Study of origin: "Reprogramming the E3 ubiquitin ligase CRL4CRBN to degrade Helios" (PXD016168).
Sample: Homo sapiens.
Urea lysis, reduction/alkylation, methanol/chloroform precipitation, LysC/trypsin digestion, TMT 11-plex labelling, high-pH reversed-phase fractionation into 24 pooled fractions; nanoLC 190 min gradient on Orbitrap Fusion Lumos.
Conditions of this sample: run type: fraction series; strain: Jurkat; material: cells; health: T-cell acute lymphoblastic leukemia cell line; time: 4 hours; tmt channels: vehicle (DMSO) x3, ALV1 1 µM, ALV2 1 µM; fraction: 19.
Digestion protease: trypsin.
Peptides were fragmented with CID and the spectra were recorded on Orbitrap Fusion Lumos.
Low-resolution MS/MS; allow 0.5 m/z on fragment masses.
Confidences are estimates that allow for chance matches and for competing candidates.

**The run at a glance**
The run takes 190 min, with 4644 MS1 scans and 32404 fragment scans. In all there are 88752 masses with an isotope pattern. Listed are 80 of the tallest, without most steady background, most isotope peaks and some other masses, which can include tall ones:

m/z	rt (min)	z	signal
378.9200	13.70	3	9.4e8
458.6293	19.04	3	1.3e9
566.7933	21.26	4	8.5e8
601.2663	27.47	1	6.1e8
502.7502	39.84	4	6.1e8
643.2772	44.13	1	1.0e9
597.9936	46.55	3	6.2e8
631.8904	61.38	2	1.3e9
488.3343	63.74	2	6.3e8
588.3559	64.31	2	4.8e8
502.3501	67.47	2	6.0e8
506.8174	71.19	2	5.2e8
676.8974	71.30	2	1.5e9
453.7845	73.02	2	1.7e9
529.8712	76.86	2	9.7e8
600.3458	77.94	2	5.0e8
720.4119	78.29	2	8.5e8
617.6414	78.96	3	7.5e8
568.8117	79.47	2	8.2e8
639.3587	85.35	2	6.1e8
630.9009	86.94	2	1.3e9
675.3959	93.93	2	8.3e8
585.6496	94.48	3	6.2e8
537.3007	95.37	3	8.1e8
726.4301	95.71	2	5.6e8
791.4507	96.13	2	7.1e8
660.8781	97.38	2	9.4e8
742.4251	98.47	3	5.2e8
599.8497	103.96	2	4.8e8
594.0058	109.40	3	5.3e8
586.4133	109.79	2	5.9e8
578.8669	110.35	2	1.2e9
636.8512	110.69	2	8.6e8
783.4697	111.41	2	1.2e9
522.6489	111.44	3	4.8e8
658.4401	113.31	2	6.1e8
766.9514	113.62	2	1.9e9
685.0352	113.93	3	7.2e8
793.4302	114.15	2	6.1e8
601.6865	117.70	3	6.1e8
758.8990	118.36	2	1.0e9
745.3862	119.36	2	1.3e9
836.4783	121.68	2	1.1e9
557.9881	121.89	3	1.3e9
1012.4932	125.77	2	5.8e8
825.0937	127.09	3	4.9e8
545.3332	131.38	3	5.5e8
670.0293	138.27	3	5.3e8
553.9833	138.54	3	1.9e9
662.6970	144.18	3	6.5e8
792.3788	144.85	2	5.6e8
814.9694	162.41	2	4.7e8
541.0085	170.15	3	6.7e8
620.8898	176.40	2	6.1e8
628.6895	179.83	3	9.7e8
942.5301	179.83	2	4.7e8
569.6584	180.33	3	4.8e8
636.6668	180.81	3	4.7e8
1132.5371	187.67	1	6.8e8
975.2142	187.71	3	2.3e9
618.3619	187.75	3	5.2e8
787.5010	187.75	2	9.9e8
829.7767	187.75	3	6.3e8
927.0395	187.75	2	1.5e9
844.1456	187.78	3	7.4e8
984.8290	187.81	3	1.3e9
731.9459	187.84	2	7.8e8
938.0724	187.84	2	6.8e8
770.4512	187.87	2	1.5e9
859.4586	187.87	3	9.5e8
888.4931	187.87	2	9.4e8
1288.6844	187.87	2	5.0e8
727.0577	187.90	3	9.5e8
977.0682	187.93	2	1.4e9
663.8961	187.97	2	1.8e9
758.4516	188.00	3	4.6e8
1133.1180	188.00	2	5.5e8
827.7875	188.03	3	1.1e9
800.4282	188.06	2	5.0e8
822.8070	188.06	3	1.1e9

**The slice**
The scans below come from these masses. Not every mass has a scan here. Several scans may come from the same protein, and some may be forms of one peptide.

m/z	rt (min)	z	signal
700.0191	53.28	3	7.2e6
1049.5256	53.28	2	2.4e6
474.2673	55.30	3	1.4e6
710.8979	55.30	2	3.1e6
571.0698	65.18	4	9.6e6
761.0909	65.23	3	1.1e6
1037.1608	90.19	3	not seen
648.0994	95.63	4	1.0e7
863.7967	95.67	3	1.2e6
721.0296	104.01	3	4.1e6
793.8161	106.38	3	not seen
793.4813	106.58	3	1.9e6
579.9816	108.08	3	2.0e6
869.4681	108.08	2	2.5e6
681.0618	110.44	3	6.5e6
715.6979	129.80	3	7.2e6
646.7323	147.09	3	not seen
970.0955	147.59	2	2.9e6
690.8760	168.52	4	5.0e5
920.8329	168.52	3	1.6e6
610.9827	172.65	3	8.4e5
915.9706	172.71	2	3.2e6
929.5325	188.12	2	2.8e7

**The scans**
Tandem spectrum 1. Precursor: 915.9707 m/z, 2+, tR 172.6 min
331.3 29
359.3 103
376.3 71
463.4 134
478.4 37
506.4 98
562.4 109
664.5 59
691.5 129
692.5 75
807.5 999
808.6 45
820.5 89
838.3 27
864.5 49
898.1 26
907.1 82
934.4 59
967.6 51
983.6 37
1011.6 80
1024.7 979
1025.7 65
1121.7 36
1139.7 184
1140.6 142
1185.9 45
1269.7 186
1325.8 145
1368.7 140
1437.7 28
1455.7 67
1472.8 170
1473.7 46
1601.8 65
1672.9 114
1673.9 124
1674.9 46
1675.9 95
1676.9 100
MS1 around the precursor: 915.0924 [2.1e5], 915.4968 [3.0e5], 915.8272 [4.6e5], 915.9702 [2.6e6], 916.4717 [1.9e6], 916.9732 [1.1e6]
Top hit: [+229.1629]-EFWDGFEEVSK[+229.1629]
Probability: 99%
What each peak is: 807.5 is b4 | 1024.7 is y7 | 1269.7 is b8 | 1139.7 is y8 | 1472.8 is y10 | 1325.8 is y9 | 1140.6 is b7 | 1368.7 is b9 | 463.4 is y2 | 691.5 is y4 | 562.4 is y3 | 359.3 is b1 | 506.4 is b2 | 820.5 is y5 | 907.1 is prec-H2O^2 | 1011.6 is b6 | 692.5 is b3 | 376.3 is y1 | 1025.7 is y7 13C | 664.5 is a3 | 967.6 is y6 | 864.5 is b5 | 1473.7 is y10 13C | 808.6 is b4 13C | 478.4 is a2 | 983.6 is a6 | 1121.7 is y8-H2O | 331.3 is a1 | 1437.7 is b10-H2O

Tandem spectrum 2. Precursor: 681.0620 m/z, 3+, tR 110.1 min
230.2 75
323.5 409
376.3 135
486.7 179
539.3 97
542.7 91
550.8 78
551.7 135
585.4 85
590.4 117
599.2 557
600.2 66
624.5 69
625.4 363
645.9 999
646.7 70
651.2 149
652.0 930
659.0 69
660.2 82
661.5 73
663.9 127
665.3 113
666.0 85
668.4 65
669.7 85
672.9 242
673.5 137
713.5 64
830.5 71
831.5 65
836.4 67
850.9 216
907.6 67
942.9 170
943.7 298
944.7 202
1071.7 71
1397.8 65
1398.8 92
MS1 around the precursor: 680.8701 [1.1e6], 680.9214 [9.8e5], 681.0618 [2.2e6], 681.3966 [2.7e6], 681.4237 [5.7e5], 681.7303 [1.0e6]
Top hit: [+229.1629]-IIQEVEENPDLRK[+229.1629]
Probability: 90%
What each peak is: 645.9 is y3 | 323.5 is y3^2 | 486.7 is y6^2 or y10^3 | 376.3 is y1 | 665.3 is y9^2 | 550.8 is y7^2 | 646.7 is y3 13C | 713.5 is b4

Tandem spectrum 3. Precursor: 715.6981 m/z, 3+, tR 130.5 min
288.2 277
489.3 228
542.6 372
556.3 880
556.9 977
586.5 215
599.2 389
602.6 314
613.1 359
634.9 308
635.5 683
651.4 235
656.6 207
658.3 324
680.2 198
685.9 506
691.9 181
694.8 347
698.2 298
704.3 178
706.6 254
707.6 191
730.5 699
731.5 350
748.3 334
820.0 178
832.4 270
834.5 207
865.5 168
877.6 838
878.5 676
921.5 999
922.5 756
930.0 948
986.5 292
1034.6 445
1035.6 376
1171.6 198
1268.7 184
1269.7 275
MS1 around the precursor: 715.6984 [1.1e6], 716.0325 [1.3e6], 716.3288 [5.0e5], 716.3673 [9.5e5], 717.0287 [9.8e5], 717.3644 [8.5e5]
Top hit: [+229.1629]-QMLQFPHISQC[+57.0215]EELR
Probability: 99%
What each peak is: 921.5 is y7 | 556.3 is b7^2 | 877.6 is b5 | 922.5 is y7 13C | 730.5 is b4 | 1034.6 is y8 | 613.1 is b8^2 | 731.5 is b4 13C | 634.9 is y10^2 | 986.5 is b14^2 | 288.2 is y2 | 489.3 is b2 | 586.5 is y9^2 | 656.6 is b9^2 | 834.5 is y6 | 1171.6 is y9 | 1268.7 is y10 | 820.0 is y13-H2O^2

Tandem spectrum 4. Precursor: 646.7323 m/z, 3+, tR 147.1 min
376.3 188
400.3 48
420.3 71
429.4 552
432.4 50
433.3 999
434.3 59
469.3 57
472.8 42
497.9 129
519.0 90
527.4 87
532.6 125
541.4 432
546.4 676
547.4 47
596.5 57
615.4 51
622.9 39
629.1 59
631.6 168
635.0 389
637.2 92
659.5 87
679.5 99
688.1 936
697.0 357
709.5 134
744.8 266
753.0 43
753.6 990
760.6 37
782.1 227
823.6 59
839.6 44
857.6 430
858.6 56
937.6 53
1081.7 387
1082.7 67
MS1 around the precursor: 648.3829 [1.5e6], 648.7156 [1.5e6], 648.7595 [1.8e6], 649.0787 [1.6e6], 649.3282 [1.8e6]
Top hit: [+229.1629]-VAPVINNGSPTILGK[+229.1629]
Probability: 99%
What each peak is: 433.3 is y2 | 753.6 is b13^2 | 688.1 is b12-H2O^2 | 546.4 is y3 | 429.4 is y6^2 | 541.4 is b9^2 | 857.6 is y6 | 1081.7 is b9 | 697.0 is b12^2 | 782.1 is b14^2 | 376.3 is y1 | 631.6 is b11-H2O^2 | 709.5 is b5 | 497.9 is b8^2 | 532.6 is b9-H2O^2 | 659.5 is y4 | 1082.7 is b9 13C | 823.6 is b6 | 434.3 is y2 13C | 596.5 is b4 | 858.6 is y6 13C | 937.6 is b7 | 615.4 is y10^2 | 400.3 is b2 | 547.4 is y3 13C | 839.6 is y6-H2O | 472.8 is y7^2 | 760.6 is y5

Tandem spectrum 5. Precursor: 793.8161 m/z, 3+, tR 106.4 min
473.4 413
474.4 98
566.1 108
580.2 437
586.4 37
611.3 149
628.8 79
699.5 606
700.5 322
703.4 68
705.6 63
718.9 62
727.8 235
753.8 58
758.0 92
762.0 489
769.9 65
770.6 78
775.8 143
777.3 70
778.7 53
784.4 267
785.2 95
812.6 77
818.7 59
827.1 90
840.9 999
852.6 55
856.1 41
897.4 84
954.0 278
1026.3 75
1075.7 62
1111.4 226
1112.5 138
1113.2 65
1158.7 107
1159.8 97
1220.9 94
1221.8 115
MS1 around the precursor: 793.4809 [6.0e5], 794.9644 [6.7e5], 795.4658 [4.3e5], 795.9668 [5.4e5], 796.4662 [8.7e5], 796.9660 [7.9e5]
Top hit: [+229.1629]-VQESQK[+229.1629]PPTLIPEPK[+229.1629] isolated at M+1
Probability: 90%
Lower-ranked matches: [+229.1629]-VQESQ[+0.9840]K[+229.1629]PPTLIPEPK[+229.1629] (confidence 10%)
The 1 Da shift has two readings: isotope or deamidation.
What each peak is for the first candidate: 840.9 is b11^2 | 699.5 is y4 | 580.2 is b6^2 | 473.4 is y2 | 700.5 is y4 13C | 954.0 is b13^2 | 784.4 is b10^2 or b5-NH3 | 727.8 is b9^2 | 611.3 is y9^2 | 1158.7 is b6 | 474.4 is y2 13C | 1159.8 is b6 13C | 1220.9 is y9 | 897.4 is y12^2 | 628.8 is b7^2 | 812.6 is y5 | 586.4 is b3

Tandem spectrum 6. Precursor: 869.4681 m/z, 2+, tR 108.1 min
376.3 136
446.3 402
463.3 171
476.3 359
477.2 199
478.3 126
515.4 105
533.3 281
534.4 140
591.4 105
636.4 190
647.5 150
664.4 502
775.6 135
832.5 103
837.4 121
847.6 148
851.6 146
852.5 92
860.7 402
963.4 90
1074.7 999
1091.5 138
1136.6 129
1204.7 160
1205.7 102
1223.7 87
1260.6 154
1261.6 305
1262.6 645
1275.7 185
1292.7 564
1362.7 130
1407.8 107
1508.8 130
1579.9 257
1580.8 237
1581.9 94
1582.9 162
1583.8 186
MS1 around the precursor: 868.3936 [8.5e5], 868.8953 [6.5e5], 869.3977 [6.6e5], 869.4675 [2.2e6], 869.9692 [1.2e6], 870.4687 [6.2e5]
Top hit: [+229.1629]-TDSMPAMQLASK[+229.1629]
Probability: 99%
What each peak is: 1074.7 is y8 | 1292.7 is y10 | 664.4 is b4 | 860.7 is prec-H2O^2 | 446.3 is b2 | 533.3 is b3 | 636.4 is a4 | 1275.7 is b10 | 463.3 is y2 | 1204.7 is b9 | 647.5 is y4 | 534.4 is y3 | 1091.5 is b8 | 376.3 is y1 | 775.6 is y5 | 1362.7 is b11 | 1407.8 is y11 | 515.4 is b3-H2O | 832.5 is b6 | 1205.7 is y9 | 963.4 is b7

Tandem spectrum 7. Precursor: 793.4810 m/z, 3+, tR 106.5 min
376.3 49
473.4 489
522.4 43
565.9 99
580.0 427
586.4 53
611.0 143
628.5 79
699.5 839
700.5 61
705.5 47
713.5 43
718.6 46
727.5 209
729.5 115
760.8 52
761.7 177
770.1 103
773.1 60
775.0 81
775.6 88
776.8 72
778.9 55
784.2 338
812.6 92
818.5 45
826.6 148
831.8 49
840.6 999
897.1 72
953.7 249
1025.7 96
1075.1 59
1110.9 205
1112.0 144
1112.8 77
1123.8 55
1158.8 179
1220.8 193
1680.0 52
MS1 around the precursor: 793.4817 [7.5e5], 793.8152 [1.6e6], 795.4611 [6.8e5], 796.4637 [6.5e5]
Top hit: [+229.1629]-VQESQK[+229.1629]PPTLIPEPK[+229.1629]
Probability: 99%
What each peak is: 840.6 is b11^2 | 699.5 is y4 | 473.4 is y2 | 580.0 is b6^2 | 784.2 is b10^2 | 953.7 is b13^2 | 727.5 is b9^2 | 1220.8 is y9 | 1158.8 is b6 | 611.0 is y9^2 | 1025.7 is y14^2 | 812.6 is y5 | 775.0 is b10-H2O^2 | 628.5 is b7^2 | 897.1 is y12^2 | 700.5 is y4 13C | 1123.8 is y8 | 586.4 is b3 | 1680.0 is b11 | 376.3 is y1 | 831.8 is b11-H2O^2 | 718.6 is b9-H2O^2

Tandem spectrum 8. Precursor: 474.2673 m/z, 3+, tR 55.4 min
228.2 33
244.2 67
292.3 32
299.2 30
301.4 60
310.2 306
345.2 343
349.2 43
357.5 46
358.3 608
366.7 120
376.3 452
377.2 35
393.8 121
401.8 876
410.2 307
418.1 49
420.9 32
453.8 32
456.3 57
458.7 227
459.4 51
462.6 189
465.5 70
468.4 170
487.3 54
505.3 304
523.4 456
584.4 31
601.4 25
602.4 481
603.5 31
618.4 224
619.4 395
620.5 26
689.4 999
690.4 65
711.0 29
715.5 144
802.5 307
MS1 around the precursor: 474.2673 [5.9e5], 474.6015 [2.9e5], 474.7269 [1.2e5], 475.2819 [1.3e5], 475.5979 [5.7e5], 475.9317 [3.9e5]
Top hit: [+229.1629]-GEAMALNEK[+229.1629]
Probability: 99%
What each peak is: 689.4 is b5 | 401.8 is b6^2 | 358.3 is y1-H2O | 602.4 is y3-NH3 | 523.4 is b8^2 | 376.3 is y1 | 619.4 is y3 | 345.2 is b5^2 | 802.5 is b6 | 505.3 is y2 | 458.7 is b7^2 or y6-H2O^2 | 618.4 is b4 | 715.5 is y4-NH3 | 366.7 is y4^2 | 690.4 is b5 13C | 377.2 is y1 13C | 603.5 is y3-NH3 13C | 620.5 is y3 13C | 601.4 is y3-H2O

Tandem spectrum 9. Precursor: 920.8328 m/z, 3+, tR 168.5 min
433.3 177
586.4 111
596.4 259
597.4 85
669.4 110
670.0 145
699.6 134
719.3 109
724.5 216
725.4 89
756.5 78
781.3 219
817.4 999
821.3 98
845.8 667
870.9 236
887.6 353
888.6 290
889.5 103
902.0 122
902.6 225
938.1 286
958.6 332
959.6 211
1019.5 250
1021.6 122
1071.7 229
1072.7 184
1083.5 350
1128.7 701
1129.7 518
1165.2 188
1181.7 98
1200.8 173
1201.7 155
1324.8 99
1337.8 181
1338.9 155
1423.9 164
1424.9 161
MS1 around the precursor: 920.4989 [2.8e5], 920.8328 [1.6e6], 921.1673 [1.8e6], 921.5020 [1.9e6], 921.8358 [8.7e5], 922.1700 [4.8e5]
Top hit: [+229.1629]-AVSVLGC[+57.0215]PDPVVHEIAYQYGK[+229.1629]
Probability: 99%
What each peak is: 817.4 is y12^2 | 1128.7 is b9 | 845.8 is b14^2 | 1129.7 is b9 13C | 887.6 is y5 | 1083.5 is b18^2 | 958.6 is y6 | 596.4 is y3 | 1019.5 is b17^2 | 1071.7 is y7 | 781.3 is b13^2 | 724.5 is y4 | 959.6 is y6 13C | 1072.7 is y7 13C | 1337.8 is y9 | 433.3 is y2 | 1200.8 is y8 | 1423.9 is b12 | 1424.9 is b12 13C | 1201.7 is y8 13C | 1338.9 is y9 13C | 699.6 is b5 | 902.0 is b15^2 | 586.4 is b4 | 669.4 is y15^3 or y9^2 | 719.3 is y10^2 | 1324.8 is b11 | 725.4 is y4 13C | 597.4 is y3 13C | 756.5 is b6

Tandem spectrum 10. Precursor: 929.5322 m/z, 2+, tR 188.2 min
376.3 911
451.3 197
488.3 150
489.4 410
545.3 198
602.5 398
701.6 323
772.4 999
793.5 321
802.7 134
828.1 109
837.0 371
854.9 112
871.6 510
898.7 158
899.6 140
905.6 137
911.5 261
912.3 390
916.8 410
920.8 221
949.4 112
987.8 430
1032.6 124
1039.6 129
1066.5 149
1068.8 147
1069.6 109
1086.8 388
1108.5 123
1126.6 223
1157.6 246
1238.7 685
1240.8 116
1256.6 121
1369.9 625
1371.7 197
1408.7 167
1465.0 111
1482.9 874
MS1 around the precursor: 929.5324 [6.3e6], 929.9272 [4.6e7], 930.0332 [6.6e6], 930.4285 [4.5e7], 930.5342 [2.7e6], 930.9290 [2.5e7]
Top hit: [+42.0106]-MELENIVANTVLLK[+229.1629]
Probability: 99%
What each peak is: 772.4 is b6 | 376.3 is y1 | 1482.9 is b13 | 1238.7 is b11-H2O | 1369.9 is b12 | 871.6 is b7 | 987.8 is y7 | 916.8 is y6 | 489.4 is y2 | 602.5 is y3 | 1086.8 is y8 | 701.6 is y4 | 1157.6 is b10 | 920.8 is prec-H2O^2 | 545.3 is b4 | 898.7 is y6-H2O | 1068.8 is y8-H2O | 802.7 is y5 | 1039.6 is b9-NH3 | 1256.6 is b11 | 1465.0 is b13-H2O | 1069.6 is y8-H2O 13C

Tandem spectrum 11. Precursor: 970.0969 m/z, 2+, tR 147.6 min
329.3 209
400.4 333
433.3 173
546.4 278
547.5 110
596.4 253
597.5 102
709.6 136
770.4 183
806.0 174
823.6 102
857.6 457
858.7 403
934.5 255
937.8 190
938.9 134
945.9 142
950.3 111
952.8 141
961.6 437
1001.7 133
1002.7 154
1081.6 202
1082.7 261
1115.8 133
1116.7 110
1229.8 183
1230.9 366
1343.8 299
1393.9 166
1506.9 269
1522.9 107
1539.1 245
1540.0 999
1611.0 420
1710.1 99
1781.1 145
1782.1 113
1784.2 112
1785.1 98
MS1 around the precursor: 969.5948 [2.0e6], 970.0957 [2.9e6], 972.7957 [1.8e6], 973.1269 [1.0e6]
Relative to scan 4, the neutral mass is about 1.00 Da heavier. Shared peaks include that scan's b2, b4, b5, b6, y2, y3 and y6.
Top hit: [+229.1629]-VAPVINN[+0.9840]GSPTILGK[+229.1629]
Probability: 90%
What each peak is: 1540.0 is y13 | 857.6 is y6 | 961.6 is prec-H2O^2 | 1611.0 is y14 | 1230.9 is y10 | 400.4 is b2 | 1343.8 is y11 | 546.4 is y3 | 1506.9 is b13 | 1082.7 is b9 | 596.4 is b4 | 329.3 is b1 | 770.4 is y13^2 | 806.0 is y14^2 | 433.3 is y2 | 1393.9 is b12 | 709.6 is b5 | 1001.7 is y8 | 1116.7 is y9 | 547.5 is y3 13C | 1522.9 is y13-NH3 | 823.6 is b6 | 597.5 is b4 13C

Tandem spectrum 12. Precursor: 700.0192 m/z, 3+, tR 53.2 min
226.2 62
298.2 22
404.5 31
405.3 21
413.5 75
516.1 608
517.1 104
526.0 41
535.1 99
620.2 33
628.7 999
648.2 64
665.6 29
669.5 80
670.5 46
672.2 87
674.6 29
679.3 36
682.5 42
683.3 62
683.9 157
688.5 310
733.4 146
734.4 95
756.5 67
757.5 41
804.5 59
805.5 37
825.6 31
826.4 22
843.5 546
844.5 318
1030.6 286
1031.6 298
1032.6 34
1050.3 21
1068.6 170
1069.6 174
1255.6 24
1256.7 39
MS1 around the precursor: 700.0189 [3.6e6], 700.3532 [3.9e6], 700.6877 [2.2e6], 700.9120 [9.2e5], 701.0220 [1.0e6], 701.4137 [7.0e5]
Top hit: [+229.1629]-SSPPASSPQPEAPTSSWR
Probability: 90%
What each peak is: 628.7 is y11^2 | 516.1 is y9^2 | 843.5 is b7 | 844.5 is b7 13C | 1030.6 is y9 | 1068.6 is b9 | 733.4 is y6 | 535.1 is b9^2 | 672.2 is y12^2 | 669.5 is b5 | 756.5 is b6 | 804.5 is y7 | 670.5 is b5 13C | 526.0 is b9-H2O^2 | 757.5 is b6 13C | 805.5 is y7 13C | 825.6 is b7-H2O | 674.6 is b12-H2O^2 | 1255.6 is y11

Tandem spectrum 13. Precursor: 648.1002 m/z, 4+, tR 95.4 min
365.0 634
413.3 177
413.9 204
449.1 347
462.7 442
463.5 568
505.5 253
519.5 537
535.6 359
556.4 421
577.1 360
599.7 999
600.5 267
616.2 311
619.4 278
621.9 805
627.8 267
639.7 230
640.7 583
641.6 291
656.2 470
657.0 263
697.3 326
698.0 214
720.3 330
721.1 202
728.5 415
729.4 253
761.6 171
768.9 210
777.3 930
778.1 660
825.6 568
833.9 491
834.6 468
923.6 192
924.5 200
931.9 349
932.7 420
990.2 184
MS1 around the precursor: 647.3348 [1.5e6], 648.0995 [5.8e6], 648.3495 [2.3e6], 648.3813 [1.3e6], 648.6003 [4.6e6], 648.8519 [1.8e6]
Top hit: [+229.1629]-HFVDPVLNQLQRPPQETGER
Probability: 90%
What each peak is: 599.7 is y10^2 | 777.3 is y13^2 | 365.0 is b4^2 | 640.7 is b9^2 | 825.6 is b5 | 519.5 is b7^2 | 833.9 is y14^2 | 656.2 is y11^2 | 462.7 is b6^2 | 728.5 is b4 | 931.9 is y16^2 | 720.3 is y12^2 | 697.3 is b10^2 | 729.4 is b4 13C | 924.5 is b6 | 413.3 is b5^2

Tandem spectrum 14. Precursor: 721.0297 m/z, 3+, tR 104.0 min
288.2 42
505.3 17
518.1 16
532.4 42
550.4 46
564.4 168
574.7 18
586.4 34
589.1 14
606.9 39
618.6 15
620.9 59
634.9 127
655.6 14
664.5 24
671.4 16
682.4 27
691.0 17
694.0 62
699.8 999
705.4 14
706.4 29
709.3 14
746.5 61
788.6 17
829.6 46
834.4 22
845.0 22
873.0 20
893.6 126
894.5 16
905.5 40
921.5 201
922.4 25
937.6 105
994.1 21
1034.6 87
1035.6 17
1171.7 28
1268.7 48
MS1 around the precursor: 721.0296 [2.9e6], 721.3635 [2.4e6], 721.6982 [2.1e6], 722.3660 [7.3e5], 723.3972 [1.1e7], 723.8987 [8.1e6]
Against scan 3, this peptide measures about 15.99 Da heavier. Shared peaks include scan 3's y2, y6, y7, y8, y9, y9^2, y10 and y10^2. Shifted by that mass, divided by the ion's charge: that scan's b2 to 505.3, b4 to 746.5, b5 to 893.6, b7^2 to 564.4, b8^2 to 620.9.
Top hit: [+229.1629]-QM[+15.9949]LQFPHISQC[+57.0215]EELR
Probability: 99%
What each peak is: 699.8 is y11-H2O^2 or y11-NH3^2 | 921.5 is y7 | 564.4 is b7^2 | 634.9 is y10^2 | 893.6 is b5 | 937.6 is b13^2 | 1034.6 is y8 | 746.5 is b4 | 620.9 is b8^2 | 1268.7 is y10 | 288.2 is y2 | 586.4 is y9^2 | 706.4 is y5 | 1171.7 is y9 | 922.4 is y7 13C | 664.5 is b9^2 | 834.4 is y6 | 994.1 is b14^2 | 873.0 is b12^2 | 1035.6 is y8 13C | 505.3 is b2 | 894.5 is b5 13C

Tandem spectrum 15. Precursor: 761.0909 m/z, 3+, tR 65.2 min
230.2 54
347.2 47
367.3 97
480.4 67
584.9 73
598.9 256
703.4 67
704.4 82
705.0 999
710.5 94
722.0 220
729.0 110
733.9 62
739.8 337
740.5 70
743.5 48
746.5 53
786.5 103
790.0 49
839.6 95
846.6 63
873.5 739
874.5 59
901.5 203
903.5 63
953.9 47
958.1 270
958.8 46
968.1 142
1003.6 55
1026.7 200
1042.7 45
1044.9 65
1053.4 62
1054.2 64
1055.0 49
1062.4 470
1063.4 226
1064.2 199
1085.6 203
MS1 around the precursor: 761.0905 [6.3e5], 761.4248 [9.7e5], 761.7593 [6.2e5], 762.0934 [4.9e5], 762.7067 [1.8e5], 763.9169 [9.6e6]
Top hit: [+229.1629]-HLTEEK[+229.1629]PDGLINEATR
Probability: 99%
What each peak is: 705.0 is b8^2 | 873.5 is y8 | 958.1 is y15^2 | 598.9 is b6^2 | 722.0 is y11^2 | 901.5 is y14^2 | 1085.6 is y10 | 968.1 is b13^2 | 786.5 is y12^2 | 367.3 is b1 | 839.6 is b5 | 710.5 is b4 | 703.4 is y6 | 480.4 is b2 | 1054.2 is b15^2 | 903.5 is b12^2 | 846.6 is b11^2 | 874.5 is y8 13C | 1003.6 is b14^2 | 790.0 is b10^2 | 347.2 is y3

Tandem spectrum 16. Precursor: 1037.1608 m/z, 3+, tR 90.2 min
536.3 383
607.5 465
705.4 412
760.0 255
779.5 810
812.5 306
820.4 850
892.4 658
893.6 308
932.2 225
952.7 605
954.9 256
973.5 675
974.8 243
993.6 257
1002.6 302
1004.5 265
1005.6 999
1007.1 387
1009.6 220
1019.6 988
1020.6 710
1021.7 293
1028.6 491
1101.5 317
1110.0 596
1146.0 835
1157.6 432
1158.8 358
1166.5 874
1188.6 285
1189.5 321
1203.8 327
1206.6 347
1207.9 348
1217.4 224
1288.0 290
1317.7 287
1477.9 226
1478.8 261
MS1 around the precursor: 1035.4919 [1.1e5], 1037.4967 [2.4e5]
Top hit: [+229.1629]-C[+57.0215]AEDDSISVSGQNSLC[+57.0215]HQITAAC[+57.0215]K[+229.1629]
Probability: 90%
What each peak is: 1166.5 is b19^2 | 820.4 is b5 | 1146.0 is y19^2 | 779.5 is y5 | 1020.6 is y7 | 892.4 is y6 | 952.7 is y15^2 | 607.5 is y3 | 1157.6 is y8 | 705.4 is b4 | 536.3 is y2 | 1158.8 is y8 13C | 1206.6 is b9 | 893.6 is y6 13C | 1021.7 is y7 13C | 1288.0 is b22^2 | 1317.7 is y9 | 1188.6 is b9-H2O | 1478.8 is b12

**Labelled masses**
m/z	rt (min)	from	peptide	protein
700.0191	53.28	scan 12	[+229.1629]-SSPPASSPQPEAPTSSWR	GRK6
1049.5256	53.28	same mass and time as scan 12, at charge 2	[+229.1629]-SSPPASSPQPEAPTSSWR	GRK6
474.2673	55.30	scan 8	[+229.1629]-GEAMALNEK[+229.1629]	GRK6 (or a close relative)
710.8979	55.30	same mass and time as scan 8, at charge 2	[+229.1629]-GEAMALNEK[+229.1629]	GRK6 (or a close relative)
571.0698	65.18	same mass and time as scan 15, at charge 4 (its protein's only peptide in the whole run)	[+229.1629]-HLTEEK[+229.1629]PDGLINEATR	ZNG1E (or a close relative) (rests on one peptide)
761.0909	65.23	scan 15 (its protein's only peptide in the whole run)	[+229.1629]-HLTEEK[+229.1629]PDGLINEATR	ZNG1E (or a close relative) (rests on one peptide)
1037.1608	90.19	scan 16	[+229.1629]-C[+57.0215]AEDDSISVSGQNSLC[+57.0215]HQITAAC[+57.0215]K[+229.1629]	KBTBD4
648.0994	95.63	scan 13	[+229.1629]-HFVDPVLNQLQRPPQETGER	JMJD1C
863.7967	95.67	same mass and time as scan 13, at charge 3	[+229.1629]-HFVDPVLNQLQRPPQETGER	JMJD1C
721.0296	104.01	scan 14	[+229.1629]-QM[+15.9949]LQFPHISQC[+57.0215]EELR	GRK6 (or a close relative)
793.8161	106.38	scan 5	[+229.1629]-VQESQK[+229.1629]PPTLIPEPK[+229.1629] isolated at M+1	JMJD1C
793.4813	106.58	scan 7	[+229.1629]-VQESQK[+229.1629]PPTLIPEPK[+229.1629]	JMJD1C
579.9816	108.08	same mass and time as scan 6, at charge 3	[+229.1629]-TDSMPAMQLASK[+229.1629]	JMJD1C
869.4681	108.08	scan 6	[+229.1629]-TDSMPAMQLASK[+229.1629]	JMJD1C
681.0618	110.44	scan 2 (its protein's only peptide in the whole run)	[+229.1629]-IIQEVEENPDLRK[+229.1629]	CENPB (rests on one peptide)
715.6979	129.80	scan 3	[+229.1629]-QMLQFPHISQC[+57.0215]EELR	GRK6 (or a close relative)
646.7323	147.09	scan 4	[+229.1629]-VAPVINNGSPTILGK[+229.1629]	MTA1
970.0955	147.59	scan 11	[+229.1629]-VAPVINN[+0.9840]GSPTILGK[+229.1629]	MTA1
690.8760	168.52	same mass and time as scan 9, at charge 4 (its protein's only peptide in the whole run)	[+229.1629]-AVSVLGC[+57.0215]PDPVVHEIAYQYGK[+229.1629]	PDSS1 (rests on one peptide)
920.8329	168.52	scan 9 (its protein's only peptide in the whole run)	[+229.1629]-AVSVLGC[+57.0215]PDPVVHEIAYQYGK[+229.1629]	PDSS1 (rests on one peptide)
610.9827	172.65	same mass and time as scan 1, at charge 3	[+229.1629]-EFWDGFEEVSK[+229.1629]	JMJD1C
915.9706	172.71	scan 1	[+229.1629]-EFWDGFEEVSK[+229.1629]	JMJD1C
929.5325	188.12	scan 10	[+42.0106]-MELENIVANTVLLK[+229.1629]	GRK6 (or a close relative)

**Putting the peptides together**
- Scans 1, 5, 6, 7 and 13: 4 peptides of Probable JmjC domain-containing histone demethylation protein 2C (JMJD1C, Q15652). These scans cover residues 995-1014, 1244-1258, 1315-1326 and 2237-2247 of its 2540 residues.
- Scans 3, 8, 10, 12 and 14: 4 peptides of Isoform GRK6B of G protein-coupled receptor kinase 6 (GRK6, P43250-2). These scans cover residues 1-14, 32-46, 227-235 and 572-589 of its 589 residues. 3 of the peptides could also come from a close relative.